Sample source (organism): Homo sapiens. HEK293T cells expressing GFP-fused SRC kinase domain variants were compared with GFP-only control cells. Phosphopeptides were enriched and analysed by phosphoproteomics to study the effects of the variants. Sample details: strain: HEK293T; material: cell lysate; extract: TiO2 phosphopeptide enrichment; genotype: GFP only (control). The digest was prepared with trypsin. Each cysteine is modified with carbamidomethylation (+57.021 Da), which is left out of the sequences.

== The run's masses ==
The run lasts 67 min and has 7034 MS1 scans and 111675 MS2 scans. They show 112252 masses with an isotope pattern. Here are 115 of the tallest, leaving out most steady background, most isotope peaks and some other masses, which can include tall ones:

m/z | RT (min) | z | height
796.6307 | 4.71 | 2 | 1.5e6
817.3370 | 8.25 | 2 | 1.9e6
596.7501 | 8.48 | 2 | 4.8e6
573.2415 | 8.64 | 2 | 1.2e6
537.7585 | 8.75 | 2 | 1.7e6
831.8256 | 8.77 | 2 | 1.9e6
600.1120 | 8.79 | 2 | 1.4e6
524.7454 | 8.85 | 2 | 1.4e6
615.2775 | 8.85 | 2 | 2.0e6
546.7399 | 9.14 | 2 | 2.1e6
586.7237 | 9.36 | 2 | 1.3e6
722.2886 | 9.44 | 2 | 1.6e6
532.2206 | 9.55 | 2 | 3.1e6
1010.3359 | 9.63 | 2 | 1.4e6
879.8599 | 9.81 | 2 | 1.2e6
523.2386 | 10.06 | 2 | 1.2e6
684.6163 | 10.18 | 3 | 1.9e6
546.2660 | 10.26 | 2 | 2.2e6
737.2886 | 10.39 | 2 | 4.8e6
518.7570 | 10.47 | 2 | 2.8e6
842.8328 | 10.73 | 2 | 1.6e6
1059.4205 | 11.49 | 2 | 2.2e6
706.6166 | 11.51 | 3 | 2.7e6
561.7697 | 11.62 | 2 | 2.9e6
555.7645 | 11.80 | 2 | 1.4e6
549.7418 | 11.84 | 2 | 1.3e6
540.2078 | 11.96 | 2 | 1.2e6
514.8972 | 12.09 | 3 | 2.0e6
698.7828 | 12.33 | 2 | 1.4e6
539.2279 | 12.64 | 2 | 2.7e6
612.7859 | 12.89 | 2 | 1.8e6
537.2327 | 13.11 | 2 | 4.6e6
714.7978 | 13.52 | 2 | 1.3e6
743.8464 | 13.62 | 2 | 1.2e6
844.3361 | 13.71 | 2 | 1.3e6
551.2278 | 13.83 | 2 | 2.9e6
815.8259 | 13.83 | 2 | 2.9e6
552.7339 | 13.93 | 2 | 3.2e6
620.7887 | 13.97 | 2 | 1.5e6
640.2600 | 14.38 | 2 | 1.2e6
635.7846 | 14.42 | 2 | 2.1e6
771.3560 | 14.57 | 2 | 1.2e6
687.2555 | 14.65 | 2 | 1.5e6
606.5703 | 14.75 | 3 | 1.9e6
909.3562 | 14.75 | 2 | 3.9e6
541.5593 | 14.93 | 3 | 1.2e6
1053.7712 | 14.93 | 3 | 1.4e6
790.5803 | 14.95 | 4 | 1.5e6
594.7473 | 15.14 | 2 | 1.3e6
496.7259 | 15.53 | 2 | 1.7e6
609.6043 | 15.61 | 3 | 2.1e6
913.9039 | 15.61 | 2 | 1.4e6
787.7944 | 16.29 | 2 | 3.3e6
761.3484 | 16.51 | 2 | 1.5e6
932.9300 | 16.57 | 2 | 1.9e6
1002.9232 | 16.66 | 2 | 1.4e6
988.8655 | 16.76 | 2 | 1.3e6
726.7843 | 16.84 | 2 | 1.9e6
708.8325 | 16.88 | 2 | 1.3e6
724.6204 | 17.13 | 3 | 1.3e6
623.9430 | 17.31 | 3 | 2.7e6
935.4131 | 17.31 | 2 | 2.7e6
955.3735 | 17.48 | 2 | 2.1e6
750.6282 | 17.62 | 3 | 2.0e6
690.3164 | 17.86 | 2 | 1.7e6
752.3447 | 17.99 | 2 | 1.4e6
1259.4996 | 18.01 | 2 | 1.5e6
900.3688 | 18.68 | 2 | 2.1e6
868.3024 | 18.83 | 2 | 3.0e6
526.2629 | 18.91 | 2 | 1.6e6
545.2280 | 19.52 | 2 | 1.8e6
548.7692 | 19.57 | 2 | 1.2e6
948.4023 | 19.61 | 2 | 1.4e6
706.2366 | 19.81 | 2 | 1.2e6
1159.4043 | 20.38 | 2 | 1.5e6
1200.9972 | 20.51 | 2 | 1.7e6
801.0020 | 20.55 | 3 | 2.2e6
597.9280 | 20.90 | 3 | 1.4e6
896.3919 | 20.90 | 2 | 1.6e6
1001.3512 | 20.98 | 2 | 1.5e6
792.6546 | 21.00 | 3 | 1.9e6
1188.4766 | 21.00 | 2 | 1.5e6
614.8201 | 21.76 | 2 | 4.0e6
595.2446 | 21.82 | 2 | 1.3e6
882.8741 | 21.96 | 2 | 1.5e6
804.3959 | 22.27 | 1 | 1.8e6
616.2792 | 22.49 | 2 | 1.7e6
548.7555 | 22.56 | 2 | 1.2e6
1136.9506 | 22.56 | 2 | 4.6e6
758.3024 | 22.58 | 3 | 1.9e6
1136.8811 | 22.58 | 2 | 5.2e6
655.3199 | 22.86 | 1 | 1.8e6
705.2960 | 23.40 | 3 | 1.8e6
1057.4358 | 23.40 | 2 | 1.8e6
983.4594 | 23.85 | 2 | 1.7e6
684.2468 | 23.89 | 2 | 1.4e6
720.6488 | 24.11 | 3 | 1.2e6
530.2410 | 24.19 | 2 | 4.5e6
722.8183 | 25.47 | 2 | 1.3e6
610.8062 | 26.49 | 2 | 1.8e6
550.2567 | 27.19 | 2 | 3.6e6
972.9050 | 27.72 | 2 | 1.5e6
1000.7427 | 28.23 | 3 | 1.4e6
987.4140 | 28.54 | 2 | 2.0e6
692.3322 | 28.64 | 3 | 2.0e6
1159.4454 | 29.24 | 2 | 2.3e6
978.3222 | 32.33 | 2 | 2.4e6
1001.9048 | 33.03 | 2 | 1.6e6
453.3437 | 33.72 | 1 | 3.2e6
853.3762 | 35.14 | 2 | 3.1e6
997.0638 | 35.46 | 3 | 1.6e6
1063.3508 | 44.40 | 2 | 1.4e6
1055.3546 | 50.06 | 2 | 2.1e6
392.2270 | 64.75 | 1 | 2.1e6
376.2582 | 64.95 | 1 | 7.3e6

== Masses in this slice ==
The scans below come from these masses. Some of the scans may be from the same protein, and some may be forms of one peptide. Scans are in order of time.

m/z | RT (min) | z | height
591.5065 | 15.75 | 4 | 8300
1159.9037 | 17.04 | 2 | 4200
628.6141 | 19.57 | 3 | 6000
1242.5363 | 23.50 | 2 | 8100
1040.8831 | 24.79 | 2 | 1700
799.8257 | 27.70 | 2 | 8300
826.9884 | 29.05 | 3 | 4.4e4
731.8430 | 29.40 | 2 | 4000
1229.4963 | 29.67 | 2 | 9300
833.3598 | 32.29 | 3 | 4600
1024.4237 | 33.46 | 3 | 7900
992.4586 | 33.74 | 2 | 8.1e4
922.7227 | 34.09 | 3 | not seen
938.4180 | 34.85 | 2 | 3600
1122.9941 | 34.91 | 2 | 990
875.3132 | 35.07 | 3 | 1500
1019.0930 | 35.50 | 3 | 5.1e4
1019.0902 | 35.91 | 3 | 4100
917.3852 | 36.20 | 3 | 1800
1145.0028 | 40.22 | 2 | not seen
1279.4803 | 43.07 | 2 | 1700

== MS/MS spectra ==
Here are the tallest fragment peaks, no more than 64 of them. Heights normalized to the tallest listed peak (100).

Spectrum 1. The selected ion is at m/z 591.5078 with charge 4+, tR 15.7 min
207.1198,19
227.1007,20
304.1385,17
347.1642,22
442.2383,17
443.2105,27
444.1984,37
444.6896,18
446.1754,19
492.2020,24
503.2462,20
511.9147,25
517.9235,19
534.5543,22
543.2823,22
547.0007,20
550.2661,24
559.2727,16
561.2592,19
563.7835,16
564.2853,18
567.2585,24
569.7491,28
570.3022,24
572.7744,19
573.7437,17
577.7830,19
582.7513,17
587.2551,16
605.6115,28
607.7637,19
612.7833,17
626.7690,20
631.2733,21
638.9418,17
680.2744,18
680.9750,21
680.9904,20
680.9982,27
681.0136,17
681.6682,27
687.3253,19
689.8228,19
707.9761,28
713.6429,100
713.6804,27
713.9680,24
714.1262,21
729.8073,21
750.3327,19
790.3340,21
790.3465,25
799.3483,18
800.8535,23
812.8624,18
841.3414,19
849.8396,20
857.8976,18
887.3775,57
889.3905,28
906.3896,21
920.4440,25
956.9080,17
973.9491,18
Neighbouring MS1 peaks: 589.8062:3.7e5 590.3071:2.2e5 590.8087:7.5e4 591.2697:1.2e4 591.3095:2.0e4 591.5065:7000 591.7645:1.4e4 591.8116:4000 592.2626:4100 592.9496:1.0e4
Top candidate: SHPETLTHTAS[Phospho]PHPGGAEEGDR
Posterior probability: 75%
Other possibilities: S[Phospho]HPETLTHTASPHPGGAEEGDR, probability 10%; SHPETLTHT[Phospho]ASPHPGGAEEGDR, probability 5%
Fragment matches for the first candidate: 713.6429 -> y20^3, 887.3775 -> y9, 444.1984 -> y9^2, 569.7491 -> y21^4, 443.2105 -> b8-18^2, 800.8535 -> y16-98^2, 347.1642 -> y3, 729.8073 -> b13-18^2, 906.3896 -> y17^2, 631.2733 -> y13-98^2, 790.3340 -> y8, 849.8396 -> y16^2, 750.3327 -> y15-98^2, 689.8228 -> b13-98^2, 572.7744 -> b11-98^2, 561.2592 -> y11^2, 841.3414 -> y16-17^2, 680.2744 -> y13^2, 304.1385 -> b3-18, 956.9080 -> y18^2, 587.2551 -> prec-17^4

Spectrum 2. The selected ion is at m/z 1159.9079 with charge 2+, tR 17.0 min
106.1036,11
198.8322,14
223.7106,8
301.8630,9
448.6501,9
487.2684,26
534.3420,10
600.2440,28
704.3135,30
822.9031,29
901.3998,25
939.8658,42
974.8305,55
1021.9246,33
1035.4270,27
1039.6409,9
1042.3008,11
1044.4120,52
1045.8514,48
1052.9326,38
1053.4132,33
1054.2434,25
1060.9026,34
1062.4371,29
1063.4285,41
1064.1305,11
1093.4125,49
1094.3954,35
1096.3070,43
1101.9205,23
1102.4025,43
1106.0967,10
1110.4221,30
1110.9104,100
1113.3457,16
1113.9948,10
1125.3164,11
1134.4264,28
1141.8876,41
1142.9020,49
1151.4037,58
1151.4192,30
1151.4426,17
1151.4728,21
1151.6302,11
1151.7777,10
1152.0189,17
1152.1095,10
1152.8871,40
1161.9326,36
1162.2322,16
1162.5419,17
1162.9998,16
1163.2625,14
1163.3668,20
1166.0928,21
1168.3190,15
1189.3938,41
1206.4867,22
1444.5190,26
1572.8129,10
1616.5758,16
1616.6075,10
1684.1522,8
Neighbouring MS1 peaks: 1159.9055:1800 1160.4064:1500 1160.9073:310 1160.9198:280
Top candidate: EVGSTETSQDGDAS[Phospho]SS[Phospho]EGEMR
Posterior probability: 45%
Other possibilities: EVGSTETSQDGDASS[Phospho]S[Phospho]EGEMR, probability 25%; EVGSTETSQDGDAS[Phospho]S[Phospho]SEGEMR, probability 15%
Fragment matches for the first candidate: 1151.4037 -> prec-17^2, 1045.8514 -> y19^2, 1096.3070 -> y9-17, 704.3135 -> b7, 1444.5190 -> b14, 901.3998 -> b9-18, 1206.4867 -> b12, 1113.3457 -> y9, 1042.3008 -> y8

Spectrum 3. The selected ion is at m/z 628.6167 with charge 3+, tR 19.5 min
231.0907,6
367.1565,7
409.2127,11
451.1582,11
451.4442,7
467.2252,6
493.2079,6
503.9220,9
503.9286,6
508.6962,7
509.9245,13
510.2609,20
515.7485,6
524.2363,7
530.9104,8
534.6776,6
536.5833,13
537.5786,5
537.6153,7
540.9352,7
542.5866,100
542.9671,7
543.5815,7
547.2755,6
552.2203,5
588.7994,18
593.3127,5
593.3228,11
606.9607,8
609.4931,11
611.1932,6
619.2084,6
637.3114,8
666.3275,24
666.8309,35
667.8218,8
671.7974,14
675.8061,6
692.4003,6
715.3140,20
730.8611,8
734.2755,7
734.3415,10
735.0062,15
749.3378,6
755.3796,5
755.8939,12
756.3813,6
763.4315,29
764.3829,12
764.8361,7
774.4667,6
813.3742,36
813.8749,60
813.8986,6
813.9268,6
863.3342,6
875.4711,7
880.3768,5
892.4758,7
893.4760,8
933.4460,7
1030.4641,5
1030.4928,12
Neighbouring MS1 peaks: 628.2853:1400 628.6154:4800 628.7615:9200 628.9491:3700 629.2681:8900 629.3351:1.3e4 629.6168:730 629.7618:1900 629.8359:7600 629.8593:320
Top candidate: EEPVSS[Phospho]GPEEAVGKSSSK
Posterior probability: 90%
Other possibilities: EEPVS[Phospho]SGPEEAVGKSSSK, probability 5%
Fragment matches for the first candidate: 542.5866 -> y16^3, 813.8749 -> y16^2 isotope, 813.3742 -> y16^2, 666.8309 -> y14-98^2 isotope, 763.4315 -> y8, 666.3275 -> y14-98^2, 715.3140 -> y14^2, 671.7974 -> y13^2, 764.3829 -> y16-98^2, 593.3228 -> y6, 451.1582 -> internal-PVSS[Phospho], 764.8361 -> y15^2, 524.2363 -> b5-18, 892.4758 -> y9, 692.4003 -> y7

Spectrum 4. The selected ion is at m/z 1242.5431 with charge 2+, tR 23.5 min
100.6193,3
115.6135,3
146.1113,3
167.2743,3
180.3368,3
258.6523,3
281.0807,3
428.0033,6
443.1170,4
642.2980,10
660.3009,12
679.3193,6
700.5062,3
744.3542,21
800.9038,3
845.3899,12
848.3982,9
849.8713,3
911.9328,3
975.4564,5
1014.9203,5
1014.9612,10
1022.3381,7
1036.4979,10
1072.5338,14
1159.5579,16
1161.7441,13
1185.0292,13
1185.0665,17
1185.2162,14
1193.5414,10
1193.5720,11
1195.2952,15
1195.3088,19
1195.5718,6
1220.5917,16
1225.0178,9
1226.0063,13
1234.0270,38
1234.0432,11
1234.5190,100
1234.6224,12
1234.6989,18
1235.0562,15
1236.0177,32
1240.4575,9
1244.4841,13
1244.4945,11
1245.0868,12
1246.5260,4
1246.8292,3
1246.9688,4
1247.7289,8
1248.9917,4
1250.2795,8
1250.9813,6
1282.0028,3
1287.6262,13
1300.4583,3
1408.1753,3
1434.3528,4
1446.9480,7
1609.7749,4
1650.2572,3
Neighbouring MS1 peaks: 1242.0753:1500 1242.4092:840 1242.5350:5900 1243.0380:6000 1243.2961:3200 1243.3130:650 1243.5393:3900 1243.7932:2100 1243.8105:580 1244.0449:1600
Top candidate: QGGSQPSSFS[Phospho]PGQSQVTPQDQEK
Posterior probability: 45%
Other possibilities: QGGSQPSS[Phospho]FSPGQSQVTPQDQEK, probability 10%
Fragment matches for the first candidate: 1234.5190 -> prec-17^2 isotope, 1234.0270 -> prec-17^2, 744.3542 -> y6, 1159.5579 -> y10, 1072.5338 -> y9, 1287.6262 -> y11, 845.3899 -> y7, 1193.5414 -> prec-98^2

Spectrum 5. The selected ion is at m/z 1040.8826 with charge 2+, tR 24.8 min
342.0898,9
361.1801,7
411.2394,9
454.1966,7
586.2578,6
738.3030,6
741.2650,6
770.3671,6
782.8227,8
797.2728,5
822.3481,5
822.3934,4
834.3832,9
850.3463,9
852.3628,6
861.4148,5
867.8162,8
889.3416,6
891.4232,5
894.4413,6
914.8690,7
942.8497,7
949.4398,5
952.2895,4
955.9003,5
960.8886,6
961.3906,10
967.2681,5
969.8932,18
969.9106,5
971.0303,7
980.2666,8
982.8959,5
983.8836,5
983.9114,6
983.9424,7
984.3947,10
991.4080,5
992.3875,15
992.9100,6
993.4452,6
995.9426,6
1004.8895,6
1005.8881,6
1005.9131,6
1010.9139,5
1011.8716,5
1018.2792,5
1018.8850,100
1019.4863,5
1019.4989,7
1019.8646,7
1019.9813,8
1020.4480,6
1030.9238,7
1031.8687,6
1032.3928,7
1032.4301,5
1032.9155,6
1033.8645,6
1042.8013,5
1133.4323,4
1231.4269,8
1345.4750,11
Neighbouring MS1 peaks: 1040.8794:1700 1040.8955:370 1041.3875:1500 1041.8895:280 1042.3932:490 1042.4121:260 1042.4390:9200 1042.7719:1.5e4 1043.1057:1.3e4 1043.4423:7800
Top candidate: M[Oxidation]SMQELNPETS[Phospho]TDCDAR
Posterior probability: 25%
Other possibilities: M[Oxidation]SMQELNPETST[Phospho]DCDAR, probability 15%; MSM[Oxidation]QELNPET[Phospho]STDCDAR, probability 10%; M[Oxidation]SMQELNPET[Phospho]STDCDAR, probability 5%
Fragment matches for the first candidate: 1345.4750 -> y11, 850.3463 -> b7, 1231.4269 -> y10, 1032.3928 -> prec-17^2, 361.1801 -> y3, 1031.8687 -> prec-18^2, 822.3481 -> a7, 1133.4323 -> y10-98

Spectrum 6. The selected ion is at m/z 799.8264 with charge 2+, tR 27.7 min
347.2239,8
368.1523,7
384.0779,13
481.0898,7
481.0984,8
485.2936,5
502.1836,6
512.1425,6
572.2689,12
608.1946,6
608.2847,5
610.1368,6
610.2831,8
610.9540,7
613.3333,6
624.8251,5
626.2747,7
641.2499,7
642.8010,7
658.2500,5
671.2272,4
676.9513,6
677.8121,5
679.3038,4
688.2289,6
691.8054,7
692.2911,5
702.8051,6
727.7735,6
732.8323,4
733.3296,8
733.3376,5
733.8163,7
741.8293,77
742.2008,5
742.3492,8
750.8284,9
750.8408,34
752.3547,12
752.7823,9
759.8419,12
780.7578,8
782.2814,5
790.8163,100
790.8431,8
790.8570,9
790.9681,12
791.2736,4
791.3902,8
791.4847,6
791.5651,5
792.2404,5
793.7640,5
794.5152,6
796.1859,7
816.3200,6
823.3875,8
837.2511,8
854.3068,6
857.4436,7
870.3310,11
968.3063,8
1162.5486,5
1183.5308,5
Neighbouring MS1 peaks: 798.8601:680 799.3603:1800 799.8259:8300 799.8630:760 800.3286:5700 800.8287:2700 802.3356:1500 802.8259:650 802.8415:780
Top candidate: ESS[Phospho]DENLMEHSLK
Posterior probability: 75%
Other possibilities: ES[Phospho]SDENLMEHSLK, probability 15%
Fragment matches for the first candidate: 790.8163 -> prec-18^2, 750.8408 -> prec-98^2, 384.0779 -> b3, 968.3063 -> b8-18, 347.2239 -> y3, 481.0984 -> b4-18, 837.2511 -> b7-18, 642.8010 -> y11-98^2, 857.4436 -> y7, 613.3333 -> y5, 610.1368 -> b5-18, 608.2847 -> y10^2, 742.2008 -> b6

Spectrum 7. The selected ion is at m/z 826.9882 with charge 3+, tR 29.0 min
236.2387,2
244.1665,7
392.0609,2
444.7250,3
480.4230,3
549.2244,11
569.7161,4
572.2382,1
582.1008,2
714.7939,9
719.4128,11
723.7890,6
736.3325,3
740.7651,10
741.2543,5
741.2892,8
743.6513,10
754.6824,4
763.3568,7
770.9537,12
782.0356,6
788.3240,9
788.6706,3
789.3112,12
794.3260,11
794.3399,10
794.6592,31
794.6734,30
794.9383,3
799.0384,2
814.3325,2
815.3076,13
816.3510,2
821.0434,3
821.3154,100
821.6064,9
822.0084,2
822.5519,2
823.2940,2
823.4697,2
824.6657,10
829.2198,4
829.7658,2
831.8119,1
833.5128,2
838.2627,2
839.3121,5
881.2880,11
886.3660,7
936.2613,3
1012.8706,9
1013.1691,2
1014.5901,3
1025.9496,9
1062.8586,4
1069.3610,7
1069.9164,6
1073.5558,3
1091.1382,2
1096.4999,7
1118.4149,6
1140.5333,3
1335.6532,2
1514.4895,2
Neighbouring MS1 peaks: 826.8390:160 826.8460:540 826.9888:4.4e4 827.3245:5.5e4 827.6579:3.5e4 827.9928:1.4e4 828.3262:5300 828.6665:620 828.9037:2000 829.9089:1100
Top candidate: no reliable match

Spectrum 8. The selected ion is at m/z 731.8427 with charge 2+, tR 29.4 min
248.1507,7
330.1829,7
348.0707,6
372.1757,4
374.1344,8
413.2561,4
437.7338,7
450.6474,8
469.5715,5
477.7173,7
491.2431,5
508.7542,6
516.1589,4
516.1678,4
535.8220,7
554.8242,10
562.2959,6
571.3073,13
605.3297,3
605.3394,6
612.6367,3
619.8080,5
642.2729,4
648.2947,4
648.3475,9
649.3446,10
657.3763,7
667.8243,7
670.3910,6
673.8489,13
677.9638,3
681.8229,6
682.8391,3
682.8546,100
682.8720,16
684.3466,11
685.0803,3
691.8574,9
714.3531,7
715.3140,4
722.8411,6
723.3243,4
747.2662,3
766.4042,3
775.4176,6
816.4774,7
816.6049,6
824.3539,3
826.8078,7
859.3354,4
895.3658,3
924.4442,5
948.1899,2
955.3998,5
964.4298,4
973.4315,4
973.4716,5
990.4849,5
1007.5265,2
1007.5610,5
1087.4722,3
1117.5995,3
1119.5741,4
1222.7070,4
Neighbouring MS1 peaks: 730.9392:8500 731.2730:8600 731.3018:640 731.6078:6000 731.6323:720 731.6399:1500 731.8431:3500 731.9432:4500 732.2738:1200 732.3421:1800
Top candidate: GDDGKLGATGPMGMR
Posterior probability: 50%
Fragment matches: 714.3531 -> b8, 722.8411 -> prec-18^2, 973.4716 -> y10-17, 990.4849 -> y10, 648.2947 -> y6, 723.3243 -> prec-17^2

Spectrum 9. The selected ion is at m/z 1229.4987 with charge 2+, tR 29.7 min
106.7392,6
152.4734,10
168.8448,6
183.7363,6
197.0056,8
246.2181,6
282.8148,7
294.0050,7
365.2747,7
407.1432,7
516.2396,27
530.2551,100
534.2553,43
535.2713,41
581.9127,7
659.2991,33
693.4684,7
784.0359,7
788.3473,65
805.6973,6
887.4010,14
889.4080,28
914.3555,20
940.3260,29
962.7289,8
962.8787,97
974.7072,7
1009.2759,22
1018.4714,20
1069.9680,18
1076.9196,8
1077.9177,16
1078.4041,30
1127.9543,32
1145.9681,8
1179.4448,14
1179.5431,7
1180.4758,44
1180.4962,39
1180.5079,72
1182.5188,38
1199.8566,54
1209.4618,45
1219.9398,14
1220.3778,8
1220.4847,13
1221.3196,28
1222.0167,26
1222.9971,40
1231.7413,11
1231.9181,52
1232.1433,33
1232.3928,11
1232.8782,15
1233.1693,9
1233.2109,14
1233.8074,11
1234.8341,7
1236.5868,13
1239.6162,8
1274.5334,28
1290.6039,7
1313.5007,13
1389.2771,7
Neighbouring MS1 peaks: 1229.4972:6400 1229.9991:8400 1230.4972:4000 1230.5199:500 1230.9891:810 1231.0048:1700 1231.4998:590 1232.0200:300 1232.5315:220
Top candidate: GFVTEPQEES[Phospho]EEEVEEPEER
Posterior probability: 90%
Fragment matches: 530.2551 -> y4, 962.8787 -> y15^2, 1180.5079 -> prec-98^2, 788.3473 -> y6, 534.2553 -> b5, 659.2991 -> y5, 1274.5334 -> y10, 516.2396 -> b5-18, 914.3555 -> y14^2, 1077.9177 -> y17^2, 887.4010 -> y7, 1220.4847 -> prec-18^2, 1313.5007 -> b11

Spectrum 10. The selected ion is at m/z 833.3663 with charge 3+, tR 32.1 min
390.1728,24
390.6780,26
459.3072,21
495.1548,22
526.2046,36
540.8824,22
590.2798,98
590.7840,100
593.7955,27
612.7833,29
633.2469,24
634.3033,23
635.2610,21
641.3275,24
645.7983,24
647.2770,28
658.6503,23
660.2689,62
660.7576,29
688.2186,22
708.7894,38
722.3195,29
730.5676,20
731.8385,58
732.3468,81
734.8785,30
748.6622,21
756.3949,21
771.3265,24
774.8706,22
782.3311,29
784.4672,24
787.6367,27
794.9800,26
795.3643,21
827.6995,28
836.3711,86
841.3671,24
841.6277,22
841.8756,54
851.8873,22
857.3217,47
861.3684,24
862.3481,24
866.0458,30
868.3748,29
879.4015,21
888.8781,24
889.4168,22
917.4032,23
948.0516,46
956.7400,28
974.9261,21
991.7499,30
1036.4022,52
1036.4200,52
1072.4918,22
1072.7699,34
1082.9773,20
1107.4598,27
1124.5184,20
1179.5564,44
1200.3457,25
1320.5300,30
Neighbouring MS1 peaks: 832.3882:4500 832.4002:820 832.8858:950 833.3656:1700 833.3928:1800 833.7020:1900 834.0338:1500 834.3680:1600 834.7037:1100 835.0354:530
Top candidate: RAS[Phospho]PAPSDSSPGEPFVGGPVSS[Phospho]PR
Posterior probability: 40%
Other possibilities: RASPAPS[Phospho]DSSPGEPFVGGPVSS[Phospho]PR, probability 20%; RAS[Phospho]PAPSDSSPGEPFVGGPVS[Phospho]SPR, probability 15%; RASPAPS[Phospho]DSSPGEPFVGGPVS[Phospho]SPR, probability 10%
Fragment matches for the first candidate: 590.7840 -> y11^2 isotope, 590.2798 -> y11^2, 836.3711 -> y8, 732.3468 -> y14^2 isotope, 660.2689 -> b13^2, 731.8385 -> y14^2, 1036.4022 -> b10, 1179.5564 -> y11, 708.7894 -> b14^2, 526.2046 -> y4, 722.3195 -> y6, 782.3311 -> b15^2, 827.6995 -> prec-17^3, 888.8781 -> b18^2, 390.1728 -> y7^2, 862.3481 -> b8, 645.7983 -> y12-18^2

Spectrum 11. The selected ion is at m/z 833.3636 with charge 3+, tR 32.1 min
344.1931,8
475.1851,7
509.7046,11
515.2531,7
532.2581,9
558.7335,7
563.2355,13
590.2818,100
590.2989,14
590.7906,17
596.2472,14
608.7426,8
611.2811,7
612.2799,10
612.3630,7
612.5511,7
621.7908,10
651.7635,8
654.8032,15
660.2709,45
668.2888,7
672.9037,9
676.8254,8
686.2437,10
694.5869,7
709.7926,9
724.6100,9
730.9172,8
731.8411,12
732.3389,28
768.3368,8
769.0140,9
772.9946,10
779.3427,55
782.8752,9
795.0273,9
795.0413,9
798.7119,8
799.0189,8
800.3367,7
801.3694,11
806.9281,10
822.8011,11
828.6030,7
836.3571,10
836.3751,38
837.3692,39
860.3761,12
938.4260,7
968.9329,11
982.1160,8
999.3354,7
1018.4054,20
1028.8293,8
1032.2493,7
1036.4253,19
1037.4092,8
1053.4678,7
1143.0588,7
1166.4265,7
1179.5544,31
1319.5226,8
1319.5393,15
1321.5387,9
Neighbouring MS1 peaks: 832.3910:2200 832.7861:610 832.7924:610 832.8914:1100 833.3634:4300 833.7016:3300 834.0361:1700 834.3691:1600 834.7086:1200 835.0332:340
Top candidate: RAS[Phospho]PAPSDSSPGEPFVGGPVSS[Phospho]PR
Posterior probability: 65%
Other possibilities: RAS[Phospho]PAPSDSSPGEPFVGGPVS[Phospho]SPR, probability 20%
Fragment matches for the first candidate: 590.2818 -> y11^2, 779.3427 -> y7, 660.2709 -> b13^2, 836.3751 -> y8, 1179.5544 -> y11, 1018.4054 -> b10-18, 1036.4253 -> b10, 654.8032 -> y12^2, 563.2355 -> b5, 731.8411 -> y14^2, 860.3761 -> b17^2, 509.7046 -> b10-18^2, 782.8752 -> b16-98^2, 1319.5226 -> b13, 651.7635 -> b13-17^2, 938.4260 -> b10-98, 475.1851 -> b9^2, 611.2811 -> b13-98^2

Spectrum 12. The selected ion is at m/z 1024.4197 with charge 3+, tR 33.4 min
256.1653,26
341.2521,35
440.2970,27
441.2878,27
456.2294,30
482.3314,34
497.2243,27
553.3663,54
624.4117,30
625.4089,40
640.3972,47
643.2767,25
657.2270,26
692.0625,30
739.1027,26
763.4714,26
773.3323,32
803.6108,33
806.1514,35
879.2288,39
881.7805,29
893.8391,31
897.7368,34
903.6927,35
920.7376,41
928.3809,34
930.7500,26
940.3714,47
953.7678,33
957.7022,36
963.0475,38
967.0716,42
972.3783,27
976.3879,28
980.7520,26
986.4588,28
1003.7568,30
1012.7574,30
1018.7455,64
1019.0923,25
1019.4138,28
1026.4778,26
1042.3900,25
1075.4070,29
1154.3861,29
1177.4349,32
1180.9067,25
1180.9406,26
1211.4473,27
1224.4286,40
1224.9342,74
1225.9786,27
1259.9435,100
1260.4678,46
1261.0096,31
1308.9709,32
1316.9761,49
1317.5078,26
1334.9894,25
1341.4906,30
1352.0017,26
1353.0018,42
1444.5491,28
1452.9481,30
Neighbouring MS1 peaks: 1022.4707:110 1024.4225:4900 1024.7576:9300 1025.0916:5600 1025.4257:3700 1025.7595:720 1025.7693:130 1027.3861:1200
Top candidate: LAALALASSENSSST[Phospho]PEECEEM[Oxidation]S[Phospho]EKPK
Posterior probability: 10%
Other possibilities: LAALALASSENSSS[Phospho]T[Phospho]PEECEEM[Oxidation]SEKPK, probability 10%; LAALALASSENSSS[Phospho]TPEECEEM[Oxidation]S[Phospho]EKPK, probability 5%; LAALALASSENSS[Phospho]ST[Phospho]PEECEEM[Oxidation]SEKPK, probability 5%
Fragment matches for the first candidate: 1259.9435 -> y21^2, 1224.9342 -> y20^2 isotope, 1018.7455 -> prec-17^3, 553.3663 -> b6, 1224.4286 -> y20^2, 963.0475 -> y25^3, 624.4117 -> b7, 256.1653 -> b3, 1352.0017 -> y23^2, 1180.9067 -> y19^2

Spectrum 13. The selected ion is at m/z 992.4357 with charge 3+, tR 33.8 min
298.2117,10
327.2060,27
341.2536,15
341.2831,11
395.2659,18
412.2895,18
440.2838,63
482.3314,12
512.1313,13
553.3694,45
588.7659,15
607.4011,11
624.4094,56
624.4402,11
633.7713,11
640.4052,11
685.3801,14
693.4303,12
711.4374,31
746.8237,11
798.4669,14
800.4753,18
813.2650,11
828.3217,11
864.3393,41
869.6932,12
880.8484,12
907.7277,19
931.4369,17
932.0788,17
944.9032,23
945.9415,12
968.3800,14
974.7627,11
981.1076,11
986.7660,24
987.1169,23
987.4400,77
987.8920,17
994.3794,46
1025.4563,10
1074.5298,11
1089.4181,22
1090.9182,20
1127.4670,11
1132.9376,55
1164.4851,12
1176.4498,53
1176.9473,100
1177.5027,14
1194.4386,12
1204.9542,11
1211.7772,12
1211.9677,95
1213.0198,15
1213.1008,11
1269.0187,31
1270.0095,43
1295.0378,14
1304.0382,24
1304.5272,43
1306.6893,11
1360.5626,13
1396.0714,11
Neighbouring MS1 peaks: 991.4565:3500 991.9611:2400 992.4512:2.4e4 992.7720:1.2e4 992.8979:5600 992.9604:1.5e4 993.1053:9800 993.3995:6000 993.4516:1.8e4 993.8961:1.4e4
Top candidate: LAALALASSENSSST[Phospho]PEECEEMSEKPK
Posterior probability: 40%
Other possibilities: LAALALASSENSSS[Phospho]TPEECEEMSEKPK, probability 25%; LAALALASSENSSSTPEECEEMS[Phospho]EKPK, probability 15%; LAALALASSENSS[Phospho]STPEECEEMSEKPK, probability 5%
Fragment matches for the first candidate: 1176.9473 -> y20^2 isotope, 1211.9677 -> y21^2, 440.2838 -> b5, 624.4094 -> b7, 1132.9376 -> y19^2, 1176.4498 -> y20^2, 553.3694 -> b6, 711.4374 -> b8, 1304.0382 -> y23^2, 986.7660 -> prec-17^3, 1089.4181 -> y18^2, 412.2895 -> a5, 798.4669 -> b9, 1295.0378 -> y23-18^2, 1360.5626 -> y24^2, 693.4303 -> b8-18, 880.8484 -> y14^2, 828.3217 -> y13-18^2, 746.8237 -> y12^2, 633.7713 -> y10^2, 1396.0714 -> y25^2, 1127.4670 -> y20-98^2, 298.2117 -> internal-LAL

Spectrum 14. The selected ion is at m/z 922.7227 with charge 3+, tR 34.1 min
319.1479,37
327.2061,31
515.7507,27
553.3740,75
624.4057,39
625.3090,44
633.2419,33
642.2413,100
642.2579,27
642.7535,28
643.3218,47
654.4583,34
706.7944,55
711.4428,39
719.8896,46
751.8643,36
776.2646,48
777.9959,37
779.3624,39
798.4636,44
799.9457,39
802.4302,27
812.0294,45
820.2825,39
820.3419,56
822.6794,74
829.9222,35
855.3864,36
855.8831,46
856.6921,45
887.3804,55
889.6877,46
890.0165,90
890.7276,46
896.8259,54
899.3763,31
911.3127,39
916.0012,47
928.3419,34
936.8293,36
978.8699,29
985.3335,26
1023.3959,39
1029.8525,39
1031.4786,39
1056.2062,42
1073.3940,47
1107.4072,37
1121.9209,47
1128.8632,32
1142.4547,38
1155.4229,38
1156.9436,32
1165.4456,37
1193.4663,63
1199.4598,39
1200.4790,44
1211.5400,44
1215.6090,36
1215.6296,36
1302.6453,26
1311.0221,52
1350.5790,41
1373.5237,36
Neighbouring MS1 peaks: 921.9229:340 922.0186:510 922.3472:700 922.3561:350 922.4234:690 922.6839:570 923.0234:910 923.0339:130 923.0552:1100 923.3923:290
Top candidate: LAALALASSENSSST[Phospho]PEECEEM[Oxidation]SEK
Posterior probability: 15%
Other possibilities: LAALALASSENSSS[Phospho]TPEECEEM[Oxidation]SEK, probability 10%; LAALALASSENSS[Phospho]STPEECEEM[Oxidation]SEK, probability 5%; LAALALASSENS[Phospho]SSTPEECEEM[Oxidation]SEK, probability 5%
Fragment matches for the first candidate: 642.2413 -> y10^2, 553.3740 -> b6, 776.2646 -> y12^2, 798.4636 -> b9, 1199.4598 -> y21^2, 624.4057 -> b7, 711.4428 -> b8, 911.3127 -> y7-17, 1155.4229 -> y20-17^2, 1107.4072 -> y19^2, 1215.6296 -> b13, 928.3419 -> y7, 633.2419 -> y10-18^2, 327.2061 -> internal-AALA, 1302.6453 -> b14

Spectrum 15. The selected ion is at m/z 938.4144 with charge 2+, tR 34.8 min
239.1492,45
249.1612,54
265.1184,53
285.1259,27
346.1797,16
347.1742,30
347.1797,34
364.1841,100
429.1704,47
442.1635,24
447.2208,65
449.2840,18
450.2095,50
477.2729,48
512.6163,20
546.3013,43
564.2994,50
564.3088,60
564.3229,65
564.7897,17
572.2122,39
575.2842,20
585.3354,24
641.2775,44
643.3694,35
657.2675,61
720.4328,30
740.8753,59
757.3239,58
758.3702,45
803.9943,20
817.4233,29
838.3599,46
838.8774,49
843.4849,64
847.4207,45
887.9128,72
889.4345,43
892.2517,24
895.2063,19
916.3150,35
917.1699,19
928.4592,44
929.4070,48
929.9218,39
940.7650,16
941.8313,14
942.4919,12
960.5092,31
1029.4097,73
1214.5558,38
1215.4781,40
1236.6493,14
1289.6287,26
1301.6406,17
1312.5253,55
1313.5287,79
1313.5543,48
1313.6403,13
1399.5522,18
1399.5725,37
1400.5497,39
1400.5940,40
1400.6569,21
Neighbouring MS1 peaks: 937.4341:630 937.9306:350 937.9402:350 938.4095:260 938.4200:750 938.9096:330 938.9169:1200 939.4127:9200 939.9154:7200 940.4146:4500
Top candidate: VTYLSPDAIEDTES[Phospho]QK
Posterior probability: 95%
Other possibilities: VTYLSPDAIEDT[Phospho]ESQK, probability 5%
Fragment matches for the first candidate: 364.1841 -> b3, 1313.5287 -> y11 isotope, 1029.4097 -> y8, 1312.5253 -> y11, 564.2994 -> b5, 477.2729 -> b4, 929.4070 -> prec-18^2, 838.3599 -> y14^2, 847.4207 -> b8, 758.3702 -> b7-18, 641.2775 -> internal-PDAIED, 889.4345 -> prec-98^2, 546.3013 -> b5-18, 1215.4781 -> y10, 929.9218 -> prec-17^2, 1214.5558 -> y11-98, 1399.5725 -> y12, 916.3150 -> y7, 960.5092 -> b9, 442.1635 -> y3, 346.1797 -> b3-18, 942.4919 -> b9-18

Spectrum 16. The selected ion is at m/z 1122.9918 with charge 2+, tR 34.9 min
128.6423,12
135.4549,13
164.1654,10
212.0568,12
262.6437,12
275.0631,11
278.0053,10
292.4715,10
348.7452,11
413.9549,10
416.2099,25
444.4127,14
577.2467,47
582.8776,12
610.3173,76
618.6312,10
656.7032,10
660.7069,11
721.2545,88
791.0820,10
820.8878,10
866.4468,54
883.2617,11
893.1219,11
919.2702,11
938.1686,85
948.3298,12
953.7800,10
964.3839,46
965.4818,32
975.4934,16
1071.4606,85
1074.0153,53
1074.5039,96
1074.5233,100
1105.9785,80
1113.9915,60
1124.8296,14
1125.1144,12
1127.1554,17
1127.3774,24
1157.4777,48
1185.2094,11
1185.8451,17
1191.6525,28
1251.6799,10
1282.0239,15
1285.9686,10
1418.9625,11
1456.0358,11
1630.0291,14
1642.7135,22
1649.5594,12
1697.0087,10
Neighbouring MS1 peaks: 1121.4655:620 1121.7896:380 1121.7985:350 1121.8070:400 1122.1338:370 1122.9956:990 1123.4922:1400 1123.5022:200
Top candidate: QLSSSVTGLT[Phospho]NIEEENCQR
Posterior probability: 20%
Other possibilities: QLSSSVT[Phospho]GLTNIEEENCQR, probability 15%; QLSSS[Phospho]VTGLTNIEEENCQR, probability 10%
Fragment matches for the first candidate: 1074.5233 -> prec-98^2 isotope, 1113.9915 -> prec-18^2, 1074.0153 -> prec-98^2, 577.2467 -> y4, 964.3839 -> y7, 416.2099 -> b4

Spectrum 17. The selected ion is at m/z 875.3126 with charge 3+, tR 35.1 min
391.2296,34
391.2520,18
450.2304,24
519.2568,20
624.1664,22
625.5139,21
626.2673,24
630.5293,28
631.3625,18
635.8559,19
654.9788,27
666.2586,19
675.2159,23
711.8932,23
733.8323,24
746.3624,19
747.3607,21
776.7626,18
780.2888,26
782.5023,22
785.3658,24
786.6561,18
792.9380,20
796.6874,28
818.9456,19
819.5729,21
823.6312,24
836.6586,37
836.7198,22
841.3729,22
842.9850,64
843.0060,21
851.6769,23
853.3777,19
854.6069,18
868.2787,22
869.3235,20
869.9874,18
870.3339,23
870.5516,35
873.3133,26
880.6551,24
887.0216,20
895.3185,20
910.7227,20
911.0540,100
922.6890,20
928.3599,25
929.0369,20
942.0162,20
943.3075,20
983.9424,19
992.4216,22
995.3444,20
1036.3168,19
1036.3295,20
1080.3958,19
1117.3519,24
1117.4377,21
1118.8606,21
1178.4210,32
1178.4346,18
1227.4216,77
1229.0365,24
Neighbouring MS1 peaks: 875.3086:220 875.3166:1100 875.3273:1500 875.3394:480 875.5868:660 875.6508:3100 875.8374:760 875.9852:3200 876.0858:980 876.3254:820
Top candidate: AVSGYQSHDDSS[Phospho]DNS[Phospho]ECSFPFK
Posterior probability: 30%
Fragment matches: 1227.4216 -> y20^2, 391.2296 -> y3, 1178.4210 -> y9-17, 785.3658 -> y6, 1117.3519 -> b19^2, 869.3235 -> prec-18^3, 666.2586 -> b13-98^2, 1178.4346 -> y20-98^2

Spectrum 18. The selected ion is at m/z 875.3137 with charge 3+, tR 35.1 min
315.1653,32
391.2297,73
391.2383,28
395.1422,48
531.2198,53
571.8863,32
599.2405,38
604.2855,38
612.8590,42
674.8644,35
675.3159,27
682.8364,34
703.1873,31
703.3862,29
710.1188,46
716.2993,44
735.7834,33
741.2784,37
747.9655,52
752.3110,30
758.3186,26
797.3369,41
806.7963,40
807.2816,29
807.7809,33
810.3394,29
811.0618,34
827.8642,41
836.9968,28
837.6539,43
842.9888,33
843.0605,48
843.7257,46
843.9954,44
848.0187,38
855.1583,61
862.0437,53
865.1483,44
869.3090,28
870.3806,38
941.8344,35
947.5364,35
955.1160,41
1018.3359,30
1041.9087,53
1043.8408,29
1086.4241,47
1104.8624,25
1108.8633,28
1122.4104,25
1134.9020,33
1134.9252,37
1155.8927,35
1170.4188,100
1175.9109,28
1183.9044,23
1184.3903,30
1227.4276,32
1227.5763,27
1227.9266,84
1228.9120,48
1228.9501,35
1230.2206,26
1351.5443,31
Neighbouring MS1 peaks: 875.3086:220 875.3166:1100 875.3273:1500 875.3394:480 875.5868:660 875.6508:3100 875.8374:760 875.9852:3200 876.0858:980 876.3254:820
Top candidate: AVSGYQS[Phospho]HDDSSDNSECS[Phospho]FPFK
Posterior probability: 20%
Other possibilities: AVSGYQS[Phospho]HDDSSDNS[Phospho]ECSFPFK, probability 20%; AVSGYQSHDDSSDNS[Phospho]ECS[Phospho]FPFK, probability 10%; AVSGY[Phospho]QSHDDSSDNSECS[Phospho]FPFK, probability 5%
Fragment matches for the first candidate: 391.2297 -> y3, 806.7963 -> b15-18^2, 807.7809 -> b15-17^2 isotope, 1134.9020 -> y19-98^2, 315.1653 -> b4, 1227.4276 -> b11, 807.2816 -> b15-17^2, 1043.8408 -> b18^2, 869.3090 -> prec-18^3, 1108.8633 -> b19-17^2, 675.3159 -> b7-98, 1122.4104 -> b10-18, 1183.9044 -> y19^2

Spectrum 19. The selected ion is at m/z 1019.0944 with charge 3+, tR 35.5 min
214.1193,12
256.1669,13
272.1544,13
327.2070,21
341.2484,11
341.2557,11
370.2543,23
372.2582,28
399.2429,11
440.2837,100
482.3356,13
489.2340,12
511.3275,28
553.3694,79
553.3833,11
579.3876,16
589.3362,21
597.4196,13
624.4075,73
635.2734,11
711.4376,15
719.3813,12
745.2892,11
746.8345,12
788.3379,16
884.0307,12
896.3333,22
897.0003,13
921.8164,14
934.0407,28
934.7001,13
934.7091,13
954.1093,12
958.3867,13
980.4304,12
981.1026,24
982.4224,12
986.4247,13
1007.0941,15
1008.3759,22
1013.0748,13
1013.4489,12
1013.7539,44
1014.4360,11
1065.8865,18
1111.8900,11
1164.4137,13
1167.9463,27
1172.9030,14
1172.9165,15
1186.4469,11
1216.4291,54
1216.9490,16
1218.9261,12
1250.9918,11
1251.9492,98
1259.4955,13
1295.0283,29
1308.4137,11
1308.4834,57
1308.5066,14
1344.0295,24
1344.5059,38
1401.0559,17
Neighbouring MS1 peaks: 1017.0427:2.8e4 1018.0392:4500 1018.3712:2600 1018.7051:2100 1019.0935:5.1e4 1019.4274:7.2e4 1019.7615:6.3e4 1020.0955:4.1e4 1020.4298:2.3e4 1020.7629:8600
Top candidate: LAALALASSENSSS[Phospho]T[Phospho]PEECEEMSEKPK
Posterior probability: 30%
Other possibilities: LAALALASSENS[Phospho]SST[Phospho]PEECEEMSEKPK, probability 20%; LAALALASSENSS[Phospho]ST[Phospho]PEECEEMSEKPK, probability 15%; LAALALASS[Phospho]ENSSST[Phospho]PEECEEMSEKPK, probability 10%
Fragment matches for the first candidate: 440.2837 -> b5, 1251.9492 -> y21^2, 553.3694 -> b6, 624.4075 -> b7, 1308.4834 -> y22^2, 1216.4291 -> y20^2, 1295.0283 -> y23-98^2, 372.2582 -> y3, 934.0407 -> y24^3, 1344.0295 -> y23^2, 788.3379 -> y13-98^2, 1172.9165 -> y19^2, 711.4376 -> b8, 986.4247 -> prec-98^3, 1013.0748 -> prec-18^3, 256.1669 -> b3, 1164.4137 -> y19-17^2, 1259.4955 -> y22-98^2, 489.2340 -> y8^2, 719.3813 -> y6

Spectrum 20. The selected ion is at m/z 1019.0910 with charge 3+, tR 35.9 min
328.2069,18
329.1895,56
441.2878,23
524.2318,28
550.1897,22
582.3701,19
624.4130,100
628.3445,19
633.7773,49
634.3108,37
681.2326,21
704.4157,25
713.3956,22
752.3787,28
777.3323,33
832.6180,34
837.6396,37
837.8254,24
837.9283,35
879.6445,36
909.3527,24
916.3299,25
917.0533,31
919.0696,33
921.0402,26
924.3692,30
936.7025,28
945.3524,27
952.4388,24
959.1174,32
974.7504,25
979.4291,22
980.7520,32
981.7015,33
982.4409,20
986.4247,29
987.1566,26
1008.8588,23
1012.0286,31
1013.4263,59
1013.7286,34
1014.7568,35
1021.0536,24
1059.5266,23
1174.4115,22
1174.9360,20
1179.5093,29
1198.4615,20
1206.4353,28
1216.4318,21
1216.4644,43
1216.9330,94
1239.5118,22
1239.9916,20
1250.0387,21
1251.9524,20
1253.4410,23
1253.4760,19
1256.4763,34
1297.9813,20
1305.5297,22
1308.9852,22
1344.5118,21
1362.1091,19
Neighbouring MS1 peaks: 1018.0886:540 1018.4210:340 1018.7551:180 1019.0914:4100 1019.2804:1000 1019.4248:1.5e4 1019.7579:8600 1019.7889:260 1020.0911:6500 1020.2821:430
Top candidate: no confident match

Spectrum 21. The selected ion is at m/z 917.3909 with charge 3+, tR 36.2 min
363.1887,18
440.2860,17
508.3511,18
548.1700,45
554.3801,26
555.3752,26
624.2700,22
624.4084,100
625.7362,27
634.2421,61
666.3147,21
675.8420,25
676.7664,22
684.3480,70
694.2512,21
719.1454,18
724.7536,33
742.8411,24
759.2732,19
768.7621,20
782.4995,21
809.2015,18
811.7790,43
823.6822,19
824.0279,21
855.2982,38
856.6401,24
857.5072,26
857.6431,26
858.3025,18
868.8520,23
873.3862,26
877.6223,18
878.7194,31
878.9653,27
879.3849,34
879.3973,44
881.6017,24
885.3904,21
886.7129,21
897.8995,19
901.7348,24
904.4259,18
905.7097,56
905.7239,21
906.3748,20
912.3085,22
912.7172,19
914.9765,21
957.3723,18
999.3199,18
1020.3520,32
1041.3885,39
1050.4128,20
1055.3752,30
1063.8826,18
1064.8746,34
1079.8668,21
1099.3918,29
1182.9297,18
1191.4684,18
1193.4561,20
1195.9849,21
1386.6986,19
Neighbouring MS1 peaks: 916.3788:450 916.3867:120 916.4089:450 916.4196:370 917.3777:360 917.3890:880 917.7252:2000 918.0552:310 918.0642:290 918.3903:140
Top candidate: LAALALASSENSSST[Phospho]PEECEEMSEK
Posterior probability: 40%
Other possibilities: LAALALASSENSSS[Phospho]TPEECEEMSEK, probability 25%; LAALALASSENSS[Phospho]STPEECEEMSEK, probability 20%; LAALALASSENS[Phospho]SSTPEECEEMSEK, probability 10%
Fragment matches for the first candidate: 624.4084 -> b7, 634.2421 -> y10^2, 811.7790 -> y13^2, 1041.3885 -> y8, 855.2982 -> y14^2, 724.7536 -> y11^2, 1020.3520 -> y17^2, 1055.3752 -> y18-17^2, 1099.3918 -> y19^2, 625.7362 -> y10-17^2, 912.3085 -> y15^2, 1050.4128 -> y19-98^2, 759.2732 -> y12-18^2, 1063.8826 -> y18^2, 1191.4684 -> y21^2, 363.1887 -> y3, 1182.9297 -> y21-17^2, 440.2860 -> b5

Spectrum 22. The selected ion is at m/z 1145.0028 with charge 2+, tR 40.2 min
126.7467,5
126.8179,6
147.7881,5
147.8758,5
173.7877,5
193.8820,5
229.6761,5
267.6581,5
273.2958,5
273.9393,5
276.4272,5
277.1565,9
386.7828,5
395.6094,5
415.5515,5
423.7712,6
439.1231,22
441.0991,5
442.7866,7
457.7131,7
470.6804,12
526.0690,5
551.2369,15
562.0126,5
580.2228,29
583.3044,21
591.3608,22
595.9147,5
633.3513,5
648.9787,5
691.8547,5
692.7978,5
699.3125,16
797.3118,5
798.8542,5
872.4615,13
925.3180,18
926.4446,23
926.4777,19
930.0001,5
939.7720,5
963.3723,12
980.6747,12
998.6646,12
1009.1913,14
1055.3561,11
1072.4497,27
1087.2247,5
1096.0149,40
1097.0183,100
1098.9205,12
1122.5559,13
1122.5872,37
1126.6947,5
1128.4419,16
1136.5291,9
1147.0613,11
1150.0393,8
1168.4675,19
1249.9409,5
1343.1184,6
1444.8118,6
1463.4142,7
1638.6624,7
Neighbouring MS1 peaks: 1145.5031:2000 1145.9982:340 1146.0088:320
Top candidate: S[Phospho]AAEELDEEIPVSSHYFASK
Posterior probability: 60%
Fragment matches: 1096.0149 -> prec-98^2, 926.4446 -> y8, 439.1231 -> b4, 925.3180 -> b8, 1122.5559 -> y10

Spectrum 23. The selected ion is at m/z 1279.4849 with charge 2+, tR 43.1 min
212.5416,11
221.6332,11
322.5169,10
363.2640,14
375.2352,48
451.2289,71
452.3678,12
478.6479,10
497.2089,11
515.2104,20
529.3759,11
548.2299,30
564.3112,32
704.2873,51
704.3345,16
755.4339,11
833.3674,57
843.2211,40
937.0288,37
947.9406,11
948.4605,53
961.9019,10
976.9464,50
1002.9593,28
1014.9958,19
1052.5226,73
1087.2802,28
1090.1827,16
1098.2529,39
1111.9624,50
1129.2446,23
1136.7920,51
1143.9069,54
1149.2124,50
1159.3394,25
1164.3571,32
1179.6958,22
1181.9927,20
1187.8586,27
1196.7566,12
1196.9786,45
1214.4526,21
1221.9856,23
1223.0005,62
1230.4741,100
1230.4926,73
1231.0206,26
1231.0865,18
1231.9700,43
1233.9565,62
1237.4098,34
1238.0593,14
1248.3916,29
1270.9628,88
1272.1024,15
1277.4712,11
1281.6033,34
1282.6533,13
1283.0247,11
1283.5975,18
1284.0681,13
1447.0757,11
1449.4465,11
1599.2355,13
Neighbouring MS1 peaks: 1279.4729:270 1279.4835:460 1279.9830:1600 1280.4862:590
Top candidate: GVDFESS[Phospho]EDDDDDPFMNTSSLR
Posterior probability: 30%
Other possibilities: GVDFES[Phospho]SEDDDDDPFMNTSSLR, probability 25%
Fragment matches for the first candidate: 1270.9628 -> prec-17^2, 1052.5226 -> y9, 1230.4926 -> prec-98^2, 1143.9069 -> y19^2, 704.2873 -> b7-98, 375.2352 -> y3, 548.2299 -> b5

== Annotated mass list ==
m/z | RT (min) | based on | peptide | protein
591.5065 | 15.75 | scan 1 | SHPETLTHTAS[Phospho]PHPGGAEEGDR (site uncertain) | ANKS1A
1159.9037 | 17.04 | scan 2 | EVGSTETSQDGDAS[Phospho]SS[Phospho]EGEMR (site uncertain) | PHF23
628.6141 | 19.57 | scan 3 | EEPVSS[Phospho]GPEEAVGKSSSK (site uncertain) | NOP56
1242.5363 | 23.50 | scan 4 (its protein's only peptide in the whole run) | QGGSQPSSFS[Phospho]PGQSQVTPQDQEK (only a guess) | CSTF2T, if the peptide is right (rests on one peptide)
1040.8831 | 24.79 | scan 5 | M[Oxidation]SMQELNPETS[Phospho]TDCDAR (only a guess) | BLM, if the peptide is right
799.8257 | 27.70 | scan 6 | ESS[Phospho]DENLMEHSLK (site uncertain) | BMPR2
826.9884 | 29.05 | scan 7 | unknown | -
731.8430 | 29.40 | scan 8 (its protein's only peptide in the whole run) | GDDGKLGATGPMGMR (uncertain) | SCARA5, if the peptide is right (rests on one peptide)
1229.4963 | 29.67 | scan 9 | GFVTEPQEES[Phospho]EEEVEEPEER | G3BP1
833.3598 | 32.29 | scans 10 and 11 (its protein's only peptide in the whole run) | RAS[Phospho]PAPSDSSPGEPFVGGPVSS[Phospho]PR (site uncertain) | PHLPP1 (rests on one peptide)
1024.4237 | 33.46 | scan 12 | LAALALASSENSSST[Phospho]PEECEEM[Oxidation]S[Phospho]EKPK (only a guess) | NOP56, if the peptide is right
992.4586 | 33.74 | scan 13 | LAALALASSENSSST[Phospho]PEECEEMSEKPK (site uncertain) | NOP56
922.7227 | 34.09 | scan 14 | LAALALASSENSSST[Phospho]PEECEEM[Oxidation]SEK (only a guess) | NOP56, if the peptide is right
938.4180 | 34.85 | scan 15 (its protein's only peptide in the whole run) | VTYLSPDAIEDTES[Phospho]QK (site uncertain) | SERGEF (rests on one peptide)
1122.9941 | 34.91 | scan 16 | QLSSSVTGLT[Phospho]NIEEENCQR (only a guess) | IQGAP1, if the peptide is right
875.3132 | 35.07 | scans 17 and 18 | AVSGYQSHDDSS[Phospho]DNS[Phospho]ECSFPFK (only a guess) | ZMYM2, if the peptide is right
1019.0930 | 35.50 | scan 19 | LAALALASSENSSS[Phospho]T[Phospho]PEECEEMSEKPK (only a guess) | NOP56, if the peptide is right
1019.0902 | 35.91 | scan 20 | unknown | -
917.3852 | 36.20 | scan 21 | LAALALASSENSSST[Phospho]PEECEEMSEK (site uncertain) | NOP56
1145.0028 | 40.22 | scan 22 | S[Phospho]AAEELDEEIPVSSHYFASK (uncertain) | BLM, if the peptide is right
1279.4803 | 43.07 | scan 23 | GVDFESS[Phospho]EDDDDDPFMNTSSLR (only a guess) | MRE11, if the peptide is right

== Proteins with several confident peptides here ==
- Scans 3, 13 and 21: 3 peptides of Nucleolar protein 56 (NOP56, O00567). These scans cover residues 454-480 and 565-582 of its 594 residues. Scans 12, 14 and 19 may belong here too.